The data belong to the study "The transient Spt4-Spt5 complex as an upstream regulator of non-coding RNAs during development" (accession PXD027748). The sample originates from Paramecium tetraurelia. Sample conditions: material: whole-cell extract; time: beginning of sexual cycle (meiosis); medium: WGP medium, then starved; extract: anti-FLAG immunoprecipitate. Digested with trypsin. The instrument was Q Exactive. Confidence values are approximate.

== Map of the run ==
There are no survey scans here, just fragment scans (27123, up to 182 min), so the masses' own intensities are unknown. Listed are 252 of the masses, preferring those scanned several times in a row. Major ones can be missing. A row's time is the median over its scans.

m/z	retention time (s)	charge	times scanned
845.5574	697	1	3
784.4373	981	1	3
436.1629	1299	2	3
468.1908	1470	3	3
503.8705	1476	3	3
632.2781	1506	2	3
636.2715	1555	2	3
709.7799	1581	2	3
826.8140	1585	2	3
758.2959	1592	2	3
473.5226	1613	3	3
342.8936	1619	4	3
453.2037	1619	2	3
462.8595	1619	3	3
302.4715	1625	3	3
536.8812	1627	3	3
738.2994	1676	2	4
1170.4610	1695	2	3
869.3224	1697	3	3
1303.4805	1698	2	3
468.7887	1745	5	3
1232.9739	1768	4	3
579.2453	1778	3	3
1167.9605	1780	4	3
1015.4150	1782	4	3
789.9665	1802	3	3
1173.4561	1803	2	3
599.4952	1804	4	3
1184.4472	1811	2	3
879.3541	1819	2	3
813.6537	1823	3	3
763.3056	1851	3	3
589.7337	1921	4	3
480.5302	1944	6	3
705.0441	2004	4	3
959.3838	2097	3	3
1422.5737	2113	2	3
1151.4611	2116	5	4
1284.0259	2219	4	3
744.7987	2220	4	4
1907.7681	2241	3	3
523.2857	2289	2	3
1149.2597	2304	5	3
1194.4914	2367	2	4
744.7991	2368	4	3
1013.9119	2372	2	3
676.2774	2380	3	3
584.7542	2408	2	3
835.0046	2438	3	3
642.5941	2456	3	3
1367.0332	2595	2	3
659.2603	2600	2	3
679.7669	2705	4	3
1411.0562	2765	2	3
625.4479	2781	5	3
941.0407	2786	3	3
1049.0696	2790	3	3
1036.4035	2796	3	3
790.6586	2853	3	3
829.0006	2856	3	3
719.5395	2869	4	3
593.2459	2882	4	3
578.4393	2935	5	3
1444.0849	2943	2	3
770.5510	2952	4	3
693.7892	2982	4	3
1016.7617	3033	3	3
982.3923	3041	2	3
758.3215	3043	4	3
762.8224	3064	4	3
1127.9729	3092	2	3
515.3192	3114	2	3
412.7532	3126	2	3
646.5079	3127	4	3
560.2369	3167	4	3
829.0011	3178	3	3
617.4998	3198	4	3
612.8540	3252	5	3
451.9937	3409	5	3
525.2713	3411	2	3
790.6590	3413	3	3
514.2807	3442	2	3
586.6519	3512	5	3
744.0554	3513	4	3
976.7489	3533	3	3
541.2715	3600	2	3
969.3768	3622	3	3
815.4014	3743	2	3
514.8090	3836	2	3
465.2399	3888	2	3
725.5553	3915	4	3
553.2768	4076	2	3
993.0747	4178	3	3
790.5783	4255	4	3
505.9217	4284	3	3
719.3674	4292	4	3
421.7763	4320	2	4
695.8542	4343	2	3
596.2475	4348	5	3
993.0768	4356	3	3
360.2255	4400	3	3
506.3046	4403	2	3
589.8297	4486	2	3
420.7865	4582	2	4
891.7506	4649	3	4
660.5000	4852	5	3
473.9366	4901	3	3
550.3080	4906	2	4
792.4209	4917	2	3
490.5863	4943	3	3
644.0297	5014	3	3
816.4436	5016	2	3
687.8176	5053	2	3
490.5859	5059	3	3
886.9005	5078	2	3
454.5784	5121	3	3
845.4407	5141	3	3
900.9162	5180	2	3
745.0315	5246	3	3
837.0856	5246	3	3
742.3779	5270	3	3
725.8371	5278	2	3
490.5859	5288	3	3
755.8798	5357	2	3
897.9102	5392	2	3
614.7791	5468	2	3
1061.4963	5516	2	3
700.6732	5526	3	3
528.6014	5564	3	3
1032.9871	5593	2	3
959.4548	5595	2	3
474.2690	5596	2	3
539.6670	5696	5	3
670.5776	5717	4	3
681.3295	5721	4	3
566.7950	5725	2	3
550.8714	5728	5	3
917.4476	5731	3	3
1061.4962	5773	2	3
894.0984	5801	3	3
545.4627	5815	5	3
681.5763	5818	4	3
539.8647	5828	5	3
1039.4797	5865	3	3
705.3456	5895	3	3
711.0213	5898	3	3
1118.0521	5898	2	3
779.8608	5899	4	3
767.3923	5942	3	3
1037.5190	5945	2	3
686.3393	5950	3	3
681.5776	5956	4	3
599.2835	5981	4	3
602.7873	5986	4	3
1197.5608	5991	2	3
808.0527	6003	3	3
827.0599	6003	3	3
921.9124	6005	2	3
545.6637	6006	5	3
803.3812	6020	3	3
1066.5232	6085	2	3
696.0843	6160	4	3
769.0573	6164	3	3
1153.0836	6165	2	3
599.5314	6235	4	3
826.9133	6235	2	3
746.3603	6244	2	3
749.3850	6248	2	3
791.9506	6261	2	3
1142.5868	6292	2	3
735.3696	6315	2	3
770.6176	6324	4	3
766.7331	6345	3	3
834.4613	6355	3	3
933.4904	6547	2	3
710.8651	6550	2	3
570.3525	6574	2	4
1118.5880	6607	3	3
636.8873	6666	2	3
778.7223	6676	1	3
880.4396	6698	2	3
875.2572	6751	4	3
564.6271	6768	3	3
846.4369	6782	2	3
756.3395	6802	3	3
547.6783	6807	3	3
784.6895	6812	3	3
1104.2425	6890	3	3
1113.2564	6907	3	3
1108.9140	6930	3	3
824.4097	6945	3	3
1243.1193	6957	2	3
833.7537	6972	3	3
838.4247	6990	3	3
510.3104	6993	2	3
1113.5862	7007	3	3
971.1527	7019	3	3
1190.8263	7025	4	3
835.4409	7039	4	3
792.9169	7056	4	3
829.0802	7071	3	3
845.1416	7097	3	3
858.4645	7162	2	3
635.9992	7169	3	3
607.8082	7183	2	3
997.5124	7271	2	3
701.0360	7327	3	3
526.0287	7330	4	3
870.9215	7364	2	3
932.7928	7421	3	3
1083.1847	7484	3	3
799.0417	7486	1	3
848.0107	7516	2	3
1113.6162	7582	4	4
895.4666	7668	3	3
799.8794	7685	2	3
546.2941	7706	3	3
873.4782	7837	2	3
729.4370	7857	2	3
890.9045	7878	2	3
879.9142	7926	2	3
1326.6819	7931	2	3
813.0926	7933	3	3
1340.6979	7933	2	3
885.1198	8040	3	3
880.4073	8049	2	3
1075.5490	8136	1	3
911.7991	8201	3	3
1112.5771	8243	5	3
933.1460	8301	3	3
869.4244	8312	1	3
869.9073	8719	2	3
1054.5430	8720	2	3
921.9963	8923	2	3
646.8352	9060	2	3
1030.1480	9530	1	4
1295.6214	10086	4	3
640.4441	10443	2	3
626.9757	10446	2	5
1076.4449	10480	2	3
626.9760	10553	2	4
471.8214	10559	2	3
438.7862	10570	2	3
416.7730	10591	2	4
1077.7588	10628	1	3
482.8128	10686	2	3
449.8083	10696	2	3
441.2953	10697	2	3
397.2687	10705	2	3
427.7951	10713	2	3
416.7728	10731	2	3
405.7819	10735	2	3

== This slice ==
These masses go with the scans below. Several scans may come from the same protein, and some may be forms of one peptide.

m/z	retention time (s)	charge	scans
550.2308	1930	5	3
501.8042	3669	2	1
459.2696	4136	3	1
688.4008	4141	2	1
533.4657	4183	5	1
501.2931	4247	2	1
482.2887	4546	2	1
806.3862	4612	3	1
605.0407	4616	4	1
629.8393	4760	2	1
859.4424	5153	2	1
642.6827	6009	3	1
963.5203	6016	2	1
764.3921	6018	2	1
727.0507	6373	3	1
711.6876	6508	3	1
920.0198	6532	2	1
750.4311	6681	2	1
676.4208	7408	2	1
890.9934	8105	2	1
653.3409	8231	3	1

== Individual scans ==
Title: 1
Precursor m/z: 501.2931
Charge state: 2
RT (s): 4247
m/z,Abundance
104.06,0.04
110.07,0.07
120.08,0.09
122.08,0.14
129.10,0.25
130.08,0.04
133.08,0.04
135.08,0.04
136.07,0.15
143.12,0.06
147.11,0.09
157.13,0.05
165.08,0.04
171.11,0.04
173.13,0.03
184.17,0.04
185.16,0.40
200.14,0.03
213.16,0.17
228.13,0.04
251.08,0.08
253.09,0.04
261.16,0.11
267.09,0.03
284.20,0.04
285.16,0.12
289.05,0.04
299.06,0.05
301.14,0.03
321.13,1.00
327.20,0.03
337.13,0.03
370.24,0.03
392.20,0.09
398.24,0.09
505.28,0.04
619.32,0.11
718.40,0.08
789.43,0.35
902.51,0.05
Labelled peaks: y2 261.16; y3 392.20; y4 505.28; y5 619.32; y7 789.43; y8 902.51; b2 213.16; b3 284.20; y1-17 130.08; a2 185.16; internal AVN 285.16; internal VNL 327.20; internal LAVN 398.24
Rank 1: VLAVNLMNK
Match probability: 0.99
Source protein: SAC domain-containing protein (GSPATT00010611001, A0CUE4)

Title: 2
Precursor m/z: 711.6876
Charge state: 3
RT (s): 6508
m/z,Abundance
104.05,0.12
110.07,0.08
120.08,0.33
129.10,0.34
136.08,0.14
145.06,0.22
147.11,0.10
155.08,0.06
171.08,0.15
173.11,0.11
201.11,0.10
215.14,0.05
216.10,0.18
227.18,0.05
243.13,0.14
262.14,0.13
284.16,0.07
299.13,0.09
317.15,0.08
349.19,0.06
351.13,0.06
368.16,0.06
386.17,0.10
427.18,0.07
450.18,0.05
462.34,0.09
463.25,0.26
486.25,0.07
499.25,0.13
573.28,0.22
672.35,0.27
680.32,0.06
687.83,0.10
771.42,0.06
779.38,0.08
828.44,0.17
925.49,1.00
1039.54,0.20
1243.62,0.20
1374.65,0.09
Labelled peaks: y1 147.11; y3 349.19; y4 486.25; y5 573.28; y6 672.35; y7 771.42; y8 828.44; y9 925.49; y9(2+) 463.25; y10 1039.54; y12 1243.62; y13(2+) 687.83; b2 145.06; b3 216.10; b4 317.15; y1-18 129.10; b4-18 299.13; b5-18 386.17; b6-18 499.25; internal PG 155.08; internal LE-28 215.14; internal IL 227.18; internal LE 243.13; internal VSHC 427.18; internal MGFN 450.18; Imm-M 104.05; Imm-H 110.07; Imm-F 120.08
Rank 1: SGATSILEMGFNPGVVSHCVK
Match probability: 0.99
Source protein: Homospermidine synthase (GSPATT00018841001, A0DNM8)

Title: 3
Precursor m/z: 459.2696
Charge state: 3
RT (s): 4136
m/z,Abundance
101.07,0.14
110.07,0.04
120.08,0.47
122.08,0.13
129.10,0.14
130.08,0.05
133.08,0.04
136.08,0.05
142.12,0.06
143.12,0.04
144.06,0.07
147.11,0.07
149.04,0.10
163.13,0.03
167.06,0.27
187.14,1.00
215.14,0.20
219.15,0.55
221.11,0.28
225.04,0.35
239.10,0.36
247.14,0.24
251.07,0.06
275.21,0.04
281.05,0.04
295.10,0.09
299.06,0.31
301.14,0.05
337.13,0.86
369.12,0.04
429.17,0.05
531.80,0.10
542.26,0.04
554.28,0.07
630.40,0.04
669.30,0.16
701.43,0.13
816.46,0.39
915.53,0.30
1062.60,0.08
Labelled peaks: y1 147.11; y2 275.21; y5 630.40; y6 701.43; y7 816.46; y8 915.53; y9 1062.60; y9(2+) 531.80; b2 215.14; y1-18 129.10; a2 187.14; internal DANQ 429.17; Imm-F 120.08
Rank 1: TIVFVDANQLKK
Match probability: 0.99
Source protein: Chromosome undetermined scaffold_112, whole genome shotgun sequence (GSPATT00022711001, A0BKH7)

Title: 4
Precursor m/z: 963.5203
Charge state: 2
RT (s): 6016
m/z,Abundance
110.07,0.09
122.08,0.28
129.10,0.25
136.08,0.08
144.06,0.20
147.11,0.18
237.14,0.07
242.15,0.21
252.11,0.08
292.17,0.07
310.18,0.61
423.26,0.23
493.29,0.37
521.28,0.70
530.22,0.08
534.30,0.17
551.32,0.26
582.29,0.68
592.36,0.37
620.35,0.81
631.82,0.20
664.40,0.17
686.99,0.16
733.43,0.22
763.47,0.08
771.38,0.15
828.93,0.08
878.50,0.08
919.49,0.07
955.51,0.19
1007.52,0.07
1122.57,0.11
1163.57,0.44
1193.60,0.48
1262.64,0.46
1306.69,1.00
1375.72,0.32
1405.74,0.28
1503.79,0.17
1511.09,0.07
Labelled peaks: y1 147.11; y2 310.18; y3 423.26; y4 551.32; y5 664.40; y6 763.47; y7 878.50; y9 1122.57; y10 1193.60; y11 1306.69; y12 1405.74; y14(2+) 828.93; b5 521.28; b6 620.35; b7 733.43; b9 919.49; b11 1163.57; b11(2+) 582.29; b12 1262.64; b12(2+) 631.82; b13 1375.72; b14 1503.79; y2-18 292.17; y4-17 534.30; a2 129.10; a5 493.29; a6 592.36; internal HV 237.14; internal LQ 242.15; internal NH 252.11; Imm-H 110.07; Imm-Y 136.08
Rank 1: VGLNHVLADEDVLQIYK
Match probability: 0.99
Source protein: Chromosome undetermined scaffold_52, whole genome shotgun sequence (drg_A82, Q3SDT2)

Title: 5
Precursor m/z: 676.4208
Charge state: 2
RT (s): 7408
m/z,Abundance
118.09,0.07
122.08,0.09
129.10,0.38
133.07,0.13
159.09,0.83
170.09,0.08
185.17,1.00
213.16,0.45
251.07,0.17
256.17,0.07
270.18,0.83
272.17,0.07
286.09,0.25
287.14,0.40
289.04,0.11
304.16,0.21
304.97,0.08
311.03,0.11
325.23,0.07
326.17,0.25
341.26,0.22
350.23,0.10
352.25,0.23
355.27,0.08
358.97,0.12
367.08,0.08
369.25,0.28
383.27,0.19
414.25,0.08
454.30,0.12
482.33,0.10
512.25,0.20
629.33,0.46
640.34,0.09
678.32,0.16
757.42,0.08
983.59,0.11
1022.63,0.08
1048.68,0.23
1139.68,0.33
Labelled peaks: y1 118.09; y5 629.33; y6 757.42; y8 983.59; y10 1139.68; b2 213.16; b3 270.18; b4 369.25; b5 482.33; b10 1048.68; a2 185.17; a4 341.26; internal VGV 256.17; internal PVE 326.17; internal LLK 355.27; internal GVLL 383.27; internal PVEW 512.25; Imm-W 159.09
Rank 1: IVGVLLKPVEWV
Match probability: 0.99
Source protein: coproporphyrinogen oxidase (GSPATT00007017001, A0CDD9)

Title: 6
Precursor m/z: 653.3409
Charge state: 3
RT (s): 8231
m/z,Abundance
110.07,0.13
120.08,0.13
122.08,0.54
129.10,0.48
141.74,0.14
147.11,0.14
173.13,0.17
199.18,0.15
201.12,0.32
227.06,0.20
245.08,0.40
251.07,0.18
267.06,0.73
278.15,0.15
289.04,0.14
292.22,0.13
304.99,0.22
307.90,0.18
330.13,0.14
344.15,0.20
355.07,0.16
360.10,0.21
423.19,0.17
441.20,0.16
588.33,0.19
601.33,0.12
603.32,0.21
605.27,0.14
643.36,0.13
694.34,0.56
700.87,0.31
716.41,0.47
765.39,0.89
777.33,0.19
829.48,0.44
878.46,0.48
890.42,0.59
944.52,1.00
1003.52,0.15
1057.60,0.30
Labelled peaks: y1 147.11; y5 603.32; y6 716.41; y7 829.48; y8 944.52; y9 1057.60; y11(2+) 643.36; y12(2+) 700.87; b2 245.08; y1-18 129.10; b2-18 227.06; b4-18 441.20; internal VDD 330.13; internal DDL 344.15
Rank 1: EDITVDDLIDIIEGNRK
Match probability: 0.99
Source protein: Chromosome undetermined scaffold_52, whole genome shotgun sequence (drg_A82, Q3SDT2)

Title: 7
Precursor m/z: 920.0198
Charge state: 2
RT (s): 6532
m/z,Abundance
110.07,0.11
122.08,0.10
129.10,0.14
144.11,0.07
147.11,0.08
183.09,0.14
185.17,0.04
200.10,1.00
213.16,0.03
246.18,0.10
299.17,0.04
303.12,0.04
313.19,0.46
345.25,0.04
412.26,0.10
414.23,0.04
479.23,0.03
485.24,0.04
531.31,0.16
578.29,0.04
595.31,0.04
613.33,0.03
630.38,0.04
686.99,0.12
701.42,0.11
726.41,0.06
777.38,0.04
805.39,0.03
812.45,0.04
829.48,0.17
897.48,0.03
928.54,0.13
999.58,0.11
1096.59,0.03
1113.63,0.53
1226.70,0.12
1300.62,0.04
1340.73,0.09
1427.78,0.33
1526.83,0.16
Labelled peaks: y1 147.11; y2 246.18; y3 345.25; y5 531.31; y6 630.38; y7 701.42; y8 829.48; y9 928.54; y10 999.58; y11 1113.63; y12 1226.70; y14 1427.78; y15 1526.83; b2 200.10; b3 313.19; b4 412.26; b6 613.33; b7 726.41; y1-18 129.10; y8-17 812.45; y11-17 1096.59; internal IV-28 185.17; internal IV 213.16; internal INA 299.17; internal IVSN 414.23
Rank 1: AQIVSNINAVQAVADVVK
Match probability: 0.99
Source protein: T-complex protein 1 subunit eta (GSPATT00003544001, A0E5W4)

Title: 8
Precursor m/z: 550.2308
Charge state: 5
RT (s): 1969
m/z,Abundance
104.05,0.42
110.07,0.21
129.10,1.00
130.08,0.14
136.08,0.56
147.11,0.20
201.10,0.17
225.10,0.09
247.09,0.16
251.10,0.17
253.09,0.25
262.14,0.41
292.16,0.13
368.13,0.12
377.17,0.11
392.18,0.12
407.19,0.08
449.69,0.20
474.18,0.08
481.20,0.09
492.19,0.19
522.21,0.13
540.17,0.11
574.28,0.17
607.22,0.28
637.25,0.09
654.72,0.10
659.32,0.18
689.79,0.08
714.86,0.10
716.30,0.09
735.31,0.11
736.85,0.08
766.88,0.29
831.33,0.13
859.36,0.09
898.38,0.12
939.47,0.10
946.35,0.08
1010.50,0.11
Labelled peaks: -
Rank 1: unidentified

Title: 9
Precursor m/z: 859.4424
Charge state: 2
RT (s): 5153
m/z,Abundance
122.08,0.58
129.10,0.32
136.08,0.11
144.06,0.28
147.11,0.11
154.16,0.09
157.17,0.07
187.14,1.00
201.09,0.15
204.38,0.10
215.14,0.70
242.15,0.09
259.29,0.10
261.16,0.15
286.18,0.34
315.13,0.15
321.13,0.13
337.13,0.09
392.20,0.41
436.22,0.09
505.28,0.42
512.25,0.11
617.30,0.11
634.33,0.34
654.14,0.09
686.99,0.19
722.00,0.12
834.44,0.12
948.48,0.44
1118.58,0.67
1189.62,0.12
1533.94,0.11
Labelled peaks: y1 147.11; y2 261.16; y3 392.20; y4 505.28; y5 634.33; y7 834.44; y8 948.48; y10 1118.58; y11 1189.62; b2 215.14; b3 286.18; y1-18 129.10; y5-17 617.30; a2 187.14; internal AE 201.09; internal AGL 242.15; internal AEN 315.13
Rank 1: TIAENAGLNSIEIMNK
Match probability: 0.99
Source protein: T-complex protein 1 subunit eta (GSPATT00003544001, A0E5W4)

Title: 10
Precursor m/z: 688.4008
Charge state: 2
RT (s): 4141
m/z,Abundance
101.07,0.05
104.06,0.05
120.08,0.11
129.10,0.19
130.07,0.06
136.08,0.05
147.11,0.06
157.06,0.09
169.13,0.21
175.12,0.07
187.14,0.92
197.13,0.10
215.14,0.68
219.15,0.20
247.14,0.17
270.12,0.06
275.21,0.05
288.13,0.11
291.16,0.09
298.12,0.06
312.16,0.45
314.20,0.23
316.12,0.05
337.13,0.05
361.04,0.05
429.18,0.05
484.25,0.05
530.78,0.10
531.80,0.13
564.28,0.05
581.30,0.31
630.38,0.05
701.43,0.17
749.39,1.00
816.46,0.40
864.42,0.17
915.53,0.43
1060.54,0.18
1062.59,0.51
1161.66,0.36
The same neutral mass as scan 3, at another charge and at about the same time. The peaks in common include scan 3's b2, y1, y2, y6, y7, y8, y9 and y9(2+).
Labelled peaks: y1 147.11; y2 275.21; y6 701.43; y7 816.46; y8 915.53; y9 1062.59; y9(2+) 531.80; y10 1161.66; b2 215.14; b3 314.20; y1-18 129.10; b2-18 197.13; a2 187.14; internal VF-28 219.15; internal VF 247.14; Imm-Q 101.07; Imm-F 120.08
Rank 1: TIVFVDANQLKK
Match probability: 0.99
Source protein: Chromosome undetermined scaffold_112, whole genome shotgun sequence (GSPATT00022711001, A0BKH7)
Probably co-isolated: EWPVDPAPPPDR (2+), giving y1 175.12; y4 484.25; y5 581.30; y7 749.39; y8 864.42; y10 1060.54

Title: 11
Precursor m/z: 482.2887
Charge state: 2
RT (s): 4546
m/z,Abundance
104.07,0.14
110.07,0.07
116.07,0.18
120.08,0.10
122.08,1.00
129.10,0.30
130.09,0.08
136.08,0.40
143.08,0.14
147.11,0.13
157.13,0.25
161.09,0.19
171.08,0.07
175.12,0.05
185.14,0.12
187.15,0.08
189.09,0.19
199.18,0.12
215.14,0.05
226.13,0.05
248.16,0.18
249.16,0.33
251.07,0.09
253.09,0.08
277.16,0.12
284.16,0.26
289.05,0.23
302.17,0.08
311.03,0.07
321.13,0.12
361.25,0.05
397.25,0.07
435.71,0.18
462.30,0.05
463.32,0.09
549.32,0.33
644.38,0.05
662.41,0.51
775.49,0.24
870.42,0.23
Labelled peaks: y1 147.11; y2 248.16; y3 361.25; y4 462.30; y5 549.32; y6 662.41; y7 775.49; b2 189.09; b3 302.17; y1-17 130.09; b2-18 171.08; b3-18 284.16; b4-18 397.25; a2 161.09
Rank 1: STILSTLTK
Match probability: 0.99
Source protein: Chromosome undetermined scaffold_52, whole genome shotgun sequence (drg_A82, Q3SDT2)

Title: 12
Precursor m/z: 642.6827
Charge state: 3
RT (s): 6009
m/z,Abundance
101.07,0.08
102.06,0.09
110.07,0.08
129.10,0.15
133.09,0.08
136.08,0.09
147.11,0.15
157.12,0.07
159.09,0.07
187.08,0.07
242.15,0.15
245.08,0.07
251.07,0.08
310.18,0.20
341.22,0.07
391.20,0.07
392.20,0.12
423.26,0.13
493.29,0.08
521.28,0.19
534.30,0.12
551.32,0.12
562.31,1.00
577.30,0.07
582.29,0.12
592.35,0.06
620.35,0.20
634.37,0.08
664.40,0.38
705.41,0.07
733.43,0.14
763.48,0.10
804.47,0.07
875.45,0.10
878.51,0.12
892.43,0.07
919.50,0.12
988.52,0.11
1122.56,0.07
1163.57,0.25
Same neutral mass as scan 4, in a different charge state and at about the same time. Shared peaks include scan 4's y1, y2, y3, y4, y5, y6, y7 and y9.
Labelled peaks: y1 147.11; y2 310.18; y3 423.26; y4 551.32; y5 664.40; y6 763.48; y7 878.51; y9 1122.56; b5 521.28; b6 620.35; b7 733.43; b8 804.47; b9 919.50; b11 1163.57; b11(2+) 582.29; y4-17 534.30; a2 129.10; a5 493.29; a6 592.35; internal LQ 242.15; internal DE 245.08; internal VLQ 341.22; Imm-E 102.06; Imm-H 110.07; Imm-Y 136.08
Rank 1: VGLNHVLADEDVLQIYK
Match probability: 0.99
Source protein: Chromosome undetermined scaffold_52, whole genome shotgun sequence (drg_A82, Q3SDT2)

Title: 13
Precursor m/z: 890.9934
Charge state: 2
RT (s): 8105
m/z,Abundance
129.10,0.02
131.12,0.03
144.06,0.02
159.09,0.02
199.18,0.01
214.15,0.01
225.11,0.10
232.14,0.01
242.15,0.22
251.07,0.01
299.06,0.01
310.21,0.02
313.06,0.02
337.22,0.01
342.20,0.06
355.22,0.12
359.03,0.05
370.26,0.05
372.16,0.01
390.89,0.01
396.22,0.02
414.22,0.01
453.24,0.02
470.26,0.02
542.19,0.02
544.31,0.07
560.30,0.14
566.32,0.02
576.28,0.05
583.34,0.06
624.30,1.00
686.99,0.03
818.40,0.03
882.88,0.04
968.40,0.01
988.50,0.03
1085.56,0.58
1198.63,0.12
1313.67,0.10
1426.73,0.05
Labelled peaks: y2 232.14; y6 576.28; y8 818.40; y10 988.50; y11 1085.56; y12 1198.63; y13 1313.67; y14 1426.73; b2 242.15; b5 583.34; b3-18 337.22; b5-17 566.32; a2 214.15; internal LLD 342.20; internal QLLD 470.26
Rank 1: IQLLDLPGIIEGASEGR
Match probability: 0.99
Source protein: Chromosome undetermined scaffold_52, whole genome shotgun sequence (drg_A82, Q3SDT2)

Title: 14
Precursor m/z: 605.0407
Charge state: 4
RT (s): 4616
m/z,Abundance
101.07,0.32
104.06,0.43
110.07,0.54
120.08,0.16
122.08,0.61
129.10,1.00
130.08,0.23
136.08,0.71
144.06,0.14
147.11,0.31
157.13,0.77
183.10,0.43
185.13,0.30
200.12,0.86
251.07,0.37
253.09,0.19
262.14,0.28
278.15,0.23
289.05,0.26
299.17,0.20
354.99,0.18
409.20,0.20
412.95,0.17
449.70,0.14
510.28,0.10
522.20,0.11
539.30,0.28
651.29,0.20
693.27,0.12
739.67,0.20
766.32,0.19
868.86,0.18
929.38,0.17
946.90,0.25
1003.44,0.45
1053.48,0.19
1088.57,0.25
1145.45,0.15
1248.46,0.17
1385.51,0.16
Labelled peaks: y1 147.11; y2 278.15; y3 409.20; y5 651.29; y6 766.32; y7 929.38; y9 1145.45; y10 1248.46; y11 1385.51; y11(2+) 693.27; y14(2+) 868.86; y16(2+) 946.90; y17(2+) 1003.44; y1-18 129.10; y1-17 130.08; a2 157.13; internal AQV 299.17; Imm-H 110.07; Imm-Y 136.08
Rank 1: LAQVLGVHTIHCSEYDNQMMK
Match probability: 0.99
Source protein: Homospermidine synthase (GSPATT00018841001, A0DNM8)

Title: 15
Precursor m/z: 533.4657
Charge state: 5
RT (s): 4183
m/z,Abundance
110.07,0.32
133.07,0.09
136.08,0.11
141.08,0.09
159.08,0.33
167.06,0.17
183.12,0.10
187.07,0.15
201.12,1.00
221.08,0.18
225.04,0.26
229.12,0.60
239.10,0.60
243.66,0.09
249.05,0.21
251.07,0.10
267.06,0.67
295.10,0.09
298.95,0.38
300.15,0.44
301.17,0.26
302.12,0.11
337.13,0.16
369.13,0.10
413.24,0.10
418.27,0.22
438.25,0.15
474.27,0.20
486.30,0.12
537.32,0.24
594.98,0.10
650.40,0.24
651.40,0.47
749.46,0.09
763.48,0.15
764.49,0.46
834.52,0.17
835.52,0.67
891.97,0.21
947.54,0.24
Labelled peaks: y4 486.30; y4(2+) 243.66; y8 947.54; y8(2+) 474.27; y15(2+) 891.97; y15(3+) 594.98; b2 187.07; a2 159.08; Imm-H 110.07
Rank 1: DADINNTHPEMEVIHPINHPTLR
Match probability: 0.60
Next best: something else (0.40)
Source protein: Homospermidine synthase (GSPATT00018841001, A0DNM8), if the peptide is right

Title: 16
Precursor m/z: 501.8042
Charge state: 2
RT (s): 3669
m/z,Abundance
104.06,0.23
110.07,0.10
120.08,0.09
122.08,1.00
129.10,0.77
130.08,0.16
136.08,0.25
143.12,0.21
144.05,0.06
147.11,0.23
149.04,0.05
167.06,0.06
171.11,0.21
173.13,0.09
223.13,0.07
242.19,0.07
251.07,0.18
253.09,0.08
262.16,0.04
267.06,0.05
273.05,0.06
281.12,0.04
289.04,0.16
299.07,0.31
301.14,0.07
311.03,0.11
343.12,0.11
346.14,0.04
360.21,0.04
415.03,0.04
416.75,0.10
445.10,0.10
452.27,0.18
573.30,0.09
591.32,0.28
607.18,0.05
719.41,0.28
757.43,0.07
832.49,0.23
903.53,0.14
Labelled peaks: y1 147.11; y5 591.32; y6 719.41; y6(2+) 360.21; y7 832.49; y7(2+) 416.75; y8 903.53; y8(2+) 452.27; b2 171.11; b7 757.43; y1-18 129.10; y5-18 573.30; a2 143.12; internal LEC 346.14
Rank 1: VALKLECVK
Match probability: 0.99
Source protein: Chromosome undetermined scaffold_112, whole genome shotgun sequence (GSPATT00022711001, A0BKH7)

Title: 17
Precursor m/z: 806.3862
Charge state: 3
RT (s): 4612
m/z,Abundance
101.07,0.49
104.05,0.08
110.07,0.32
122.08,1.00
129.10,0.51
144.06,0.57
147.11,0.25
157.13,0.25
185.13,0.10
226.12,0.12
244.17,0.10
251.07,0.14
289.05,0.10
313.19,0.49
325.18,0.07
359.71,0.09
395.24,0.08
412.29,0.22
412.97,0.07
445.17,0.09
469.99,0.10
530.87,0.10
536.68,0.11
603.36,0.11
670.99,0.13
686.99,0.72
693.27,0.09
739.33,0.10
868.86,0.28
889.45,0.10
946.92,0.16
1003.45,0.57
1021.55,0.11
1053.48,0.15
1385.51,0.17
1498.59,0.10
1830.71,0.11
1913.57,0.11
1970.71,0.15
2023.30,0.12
Same neutral mass as scan 14, at another charge and at about the same time. Shared peaks include that scan's y1, y11, y11(2+), y14(2+), y16(2+) and y17(2+).
Labelled peaks: y1 147.11; y11 1385.51; y11(2+) 693.27; y12 1498.59; y14(2+) 868.86; y16(2+) 946.92; y17(2+) 1003.45; b2 185.13; b3 313.19; y1-18 129.10; a2 157.13; Imm-Q 101.07; Imm-M 104.05; Imm-H 110.07
Rank 1: LAQVLGVHTIHCSEYDNQMMK
Match probability: 0.90
Source protein: Homospermidine synthase (GSPATT00018841001, A0DNM8)

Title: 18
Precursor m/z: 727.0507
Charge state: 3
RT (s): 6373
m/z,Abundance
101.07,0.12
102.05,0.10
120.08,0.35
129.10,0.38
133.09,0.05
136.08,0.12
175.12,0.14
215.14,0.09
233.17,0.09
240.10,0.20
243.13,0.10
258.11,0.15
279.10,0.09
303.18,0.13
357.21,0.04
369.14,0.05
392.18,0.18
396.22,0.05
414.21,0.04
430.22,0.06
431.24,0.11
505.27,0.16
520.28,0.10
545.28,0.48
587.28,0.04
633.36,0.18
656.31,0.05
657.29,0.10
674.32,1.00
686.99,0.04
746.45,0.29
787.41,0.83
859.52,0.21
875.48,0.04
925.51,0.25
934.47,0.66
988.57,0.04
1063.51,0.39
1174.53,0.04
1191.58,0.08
Labelled peaks: y1 175.12; y2 303.18; y3 431.24; y4 545.28; y5 674.32; y6 787.41; y7 934.47; y8 1063.51; y9 1191.58; b3 357.21; b4 520.28; b5 633.36; b6 746.45; b7 859.52; b8 988.57; y3-17 414.21; y5-18 656.31; y5-17 657.29; y9-18(2+) 587.28; internal LE-28 215.14; internal EQ-18 240.10; internal LE 243.13; internal EQ 258.11; internal DY 279.10; internal DYL 392.18; internal DYLL 505.27; Imm-Q 101.07; Imm-E 102.05; Imm-F 120.08; Imm-Y 136.08
Rank 1: IKDYLLLEQEFIENQQR
Match probability: 0.99
Source protein: 26S proteasome regulatory subunit 4 homolog (GSPATT00010198001, A0BYQ7)

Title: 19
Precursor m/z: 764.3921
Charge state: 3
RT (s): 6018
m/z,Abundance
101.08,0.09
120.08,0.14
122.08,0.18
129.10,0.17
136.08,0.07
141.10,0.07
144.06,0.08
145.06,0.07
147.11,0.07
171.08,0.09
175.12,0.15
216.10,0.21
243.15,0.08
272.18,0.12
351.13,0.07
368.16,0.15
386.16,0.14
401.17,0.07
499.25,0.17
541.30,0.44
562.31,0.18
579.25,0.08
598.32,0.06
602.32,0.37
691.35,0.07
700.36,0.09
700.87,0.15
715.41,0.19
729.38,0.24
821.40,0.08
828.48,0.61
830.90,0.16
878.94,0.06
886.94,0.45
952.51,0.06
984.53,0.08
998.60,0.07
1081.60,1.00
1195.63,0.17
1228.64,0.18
Labelled peaks: y1 175.12; y6 729.38; y9 984.53; y10 1081.60; y10(2+) 541.30; y11 1195.63; y11(2+) 598.32; y13(2+) 700.36; y16(2+) 886.94; b2 145.06; b3 216.10; y13-18(2+) 691.35; y15-18(2+) 821.40; b5-18 386.16; b6-18 499.25; Imm-F 120.08; y13(2+)+i 700.87
Rank 1: SGATSILEMGFNPGVVSHCVKR with an M+2 precursor
Match probability: 0.90
Source protein: Homospermidine synthase (GSPATT00018841001, A0DNM8)

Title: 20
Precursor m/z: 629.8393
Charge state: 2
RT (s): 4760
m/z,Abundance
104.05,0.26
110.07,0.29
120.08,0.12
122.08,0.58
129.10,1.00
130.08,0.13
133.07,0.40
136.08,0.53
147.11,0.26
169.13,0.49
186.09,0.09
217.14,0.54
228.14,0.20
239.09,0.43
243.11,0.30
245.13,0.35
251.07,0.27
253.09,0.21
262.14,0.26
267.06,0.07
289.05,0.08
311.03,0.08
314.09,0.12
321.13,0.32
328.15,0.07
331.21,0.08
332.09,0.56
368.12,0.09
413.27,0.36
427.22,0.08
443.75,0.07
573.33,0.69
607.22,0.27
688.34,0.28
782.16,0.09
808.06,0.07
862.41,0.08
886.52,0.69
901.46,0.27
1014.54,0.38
Labelled peaks: y1 147.11; y5 573.33; y6 688.34; y8 901.46; y9 1014.54; b2 245.13; y1-18 129.10; a2 217.14; internal PTE 328.15; internal PTEV 427.22; Imm-M 104.05
Rank 1: LMLNVDPTEVK
Match probability: 0.90
Source protein: SRP9 domain-containing protein (GSPATT00008580001, A0CMX2)

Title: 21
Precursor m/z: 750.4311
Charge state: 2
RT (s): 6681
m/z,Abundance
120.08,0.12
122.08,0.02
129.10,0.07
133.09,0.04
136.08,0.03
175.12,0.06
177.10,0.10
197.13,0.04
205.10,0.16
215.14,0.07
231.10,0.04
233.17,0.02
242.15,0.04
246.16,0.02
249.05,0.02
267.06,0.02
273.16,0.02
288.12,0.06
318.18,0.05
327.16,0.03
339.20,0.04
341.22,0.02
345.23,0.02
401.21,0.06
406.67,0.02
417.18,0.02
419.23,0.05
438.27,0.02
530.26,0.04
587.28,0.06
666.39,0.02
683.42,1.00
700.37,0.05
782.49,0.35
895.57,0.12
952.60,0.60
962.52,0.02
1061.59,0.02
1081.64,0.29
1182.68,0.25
Labelled peaks: y1 175.12; y2 246.16; y3 345.23; y6 683.42; y7 782.49; y8 895.57; y9 952.60; y10 1081.64; y11 1182.68; b2 205.10; b3 318.18; b4 419.23; y6-17 666.39; b4-18 401.21; b5-18 530.26; b6-18 587.28; b7-18 700.37; a2 177.10; internal VP 197.13; internal LT 215.14; internal TE 231.10; internal IQ 242.15; internal TEG 288.12; internal PIQ 339.20; internal IQV 341.22; internal VPIQ 438.27; Imm-F 120.08
Rank 1: GFLTEGLVPIQVAR
Match probability: 0.99
Source protein: Homospermidine synthase (GSPATT00018841001, A0DNM8)

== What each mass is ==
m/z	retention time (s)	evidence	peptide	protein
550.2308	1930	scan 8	not assigned	-
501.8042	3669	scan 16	VALKLECVK	Chromosome undetermined scaffold_112, whole genome shotgun sequence (A0BKH7)
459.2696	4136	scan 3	TIVFVDANQLKK	Chromosome undetermined scaffold_112, whole genome shotgun sequence (A0BKH7)
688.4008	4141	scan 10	TIVFVDANQLKK	Chromosome undetermined scaffold_112, whole genome shotgun sequence (A0BKH7)
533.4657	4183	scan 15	DADINNTHPEMEVIHPINHPTLR (uncertain)	Homospermidine synthase (A0DNM8), if the peptide is right
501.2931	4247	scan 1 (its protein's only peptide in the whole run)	VLAVNLMNK	SAC domain-containing protein (A0CUE4) (rests on one peptide)
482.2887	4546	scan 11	STILSTLTK	Chromosome undetermined scaffold_52, whole genome shotgun sequence (Q3SDT2)
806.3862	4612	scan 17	LAQVLGVHTIHCSEYDNQMMK	Homospermidine synthase (A0DNM8)
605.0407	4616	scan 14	LAQVLGVHTIHCSEYDNQMMK	Homospermidine synthase (A0DNM8)
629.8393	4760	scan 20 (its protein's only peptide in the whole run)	LMLNVDPTEVK	SRP9 domain-containing protein (A0CMX2) (rests on one peptide)
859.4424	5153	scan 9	TIAENAGLNSIEIMNK	T-complex protein 1 subunit eta (A0E5W4)
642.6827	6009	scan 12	VGLNHVLADEDVLQIYK	Chromosome undetermined scaffold_52, whole genome shotgun sequence (Q3SDT2)
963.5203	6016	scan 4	VGLNHVLADEDVLQIYK	Chromosome undetermined scaffold_52, whole genome shotgun sequence (Q3SDT2)
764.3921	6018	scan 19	SGATSILEMGFNPGVVSHCVKR with an M+2 precursor	Homospermidine synthase (A0DNM8)
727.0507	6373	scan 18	IKDYLLLEQEFIENQQR	26S proteasome regulatory subunit 4 homolog (A0BYQ7)
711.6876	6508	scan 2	SGATSILEMGFNPGVVSHCVK	Homospermidine synthase (A0DNM8)
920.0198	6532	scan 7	AQIVSNINAVQAVADVVK	T-complex protein 1 subunit eta (A0E5W4)
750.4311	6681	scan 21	GFLTEGLVPIQVAR	Homospermidine synthase (A0DNM8)
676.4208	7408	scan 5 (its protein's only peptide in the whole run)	IVGVLLKPVEWV	coproporphyrinogen oxidase (A0CDD9) (rests on one peptide)
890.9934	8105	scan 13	IQLLDLPGIIEGASEGR	Chromosome undetermined scaffold_52, whole genome shotgun sequence (Q3SDT2)
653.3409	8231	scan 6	EDITVDDLIDIIEGNRK	Chromosome undetermined scaffold_52, whole genome shotgun sequence (Q3SDT2)

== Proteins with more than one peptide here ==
- Scans 2, 14, 17, 19 and 21: 4 peptides of Homospermidine synthase (GSPATT00018841001, A0DNM8). These scans cover residues 157-178, 214-234 and 252-265 of its 485 residues. Scan 15 may belong here too.
- Scans 3, 10 and 16: 2 peptides of Chromosome undetermined scaffold_112, whole genome shotgun sequence (GSPATT00022711001, A0BKH7). These scans cover residues 66-74 and 88-99 of its 108 residues.
- Scans 4, 6, 11, 12 and 13: 4 peptides of Chromosome undetermined scaffold_52, whole genome shotgun sequence (drg_A82, Q3SDT2). These scans cover residues 75-83, 110-126, 220-236 and 349-365 of its 398 residues.
- Scans 7 and 9: 2 peptides of T-complex protein 1 subunit eta (GSPATT00003544001, A0E5W4). These scans cover residues 23-40 and 451-466 of its 553 residues.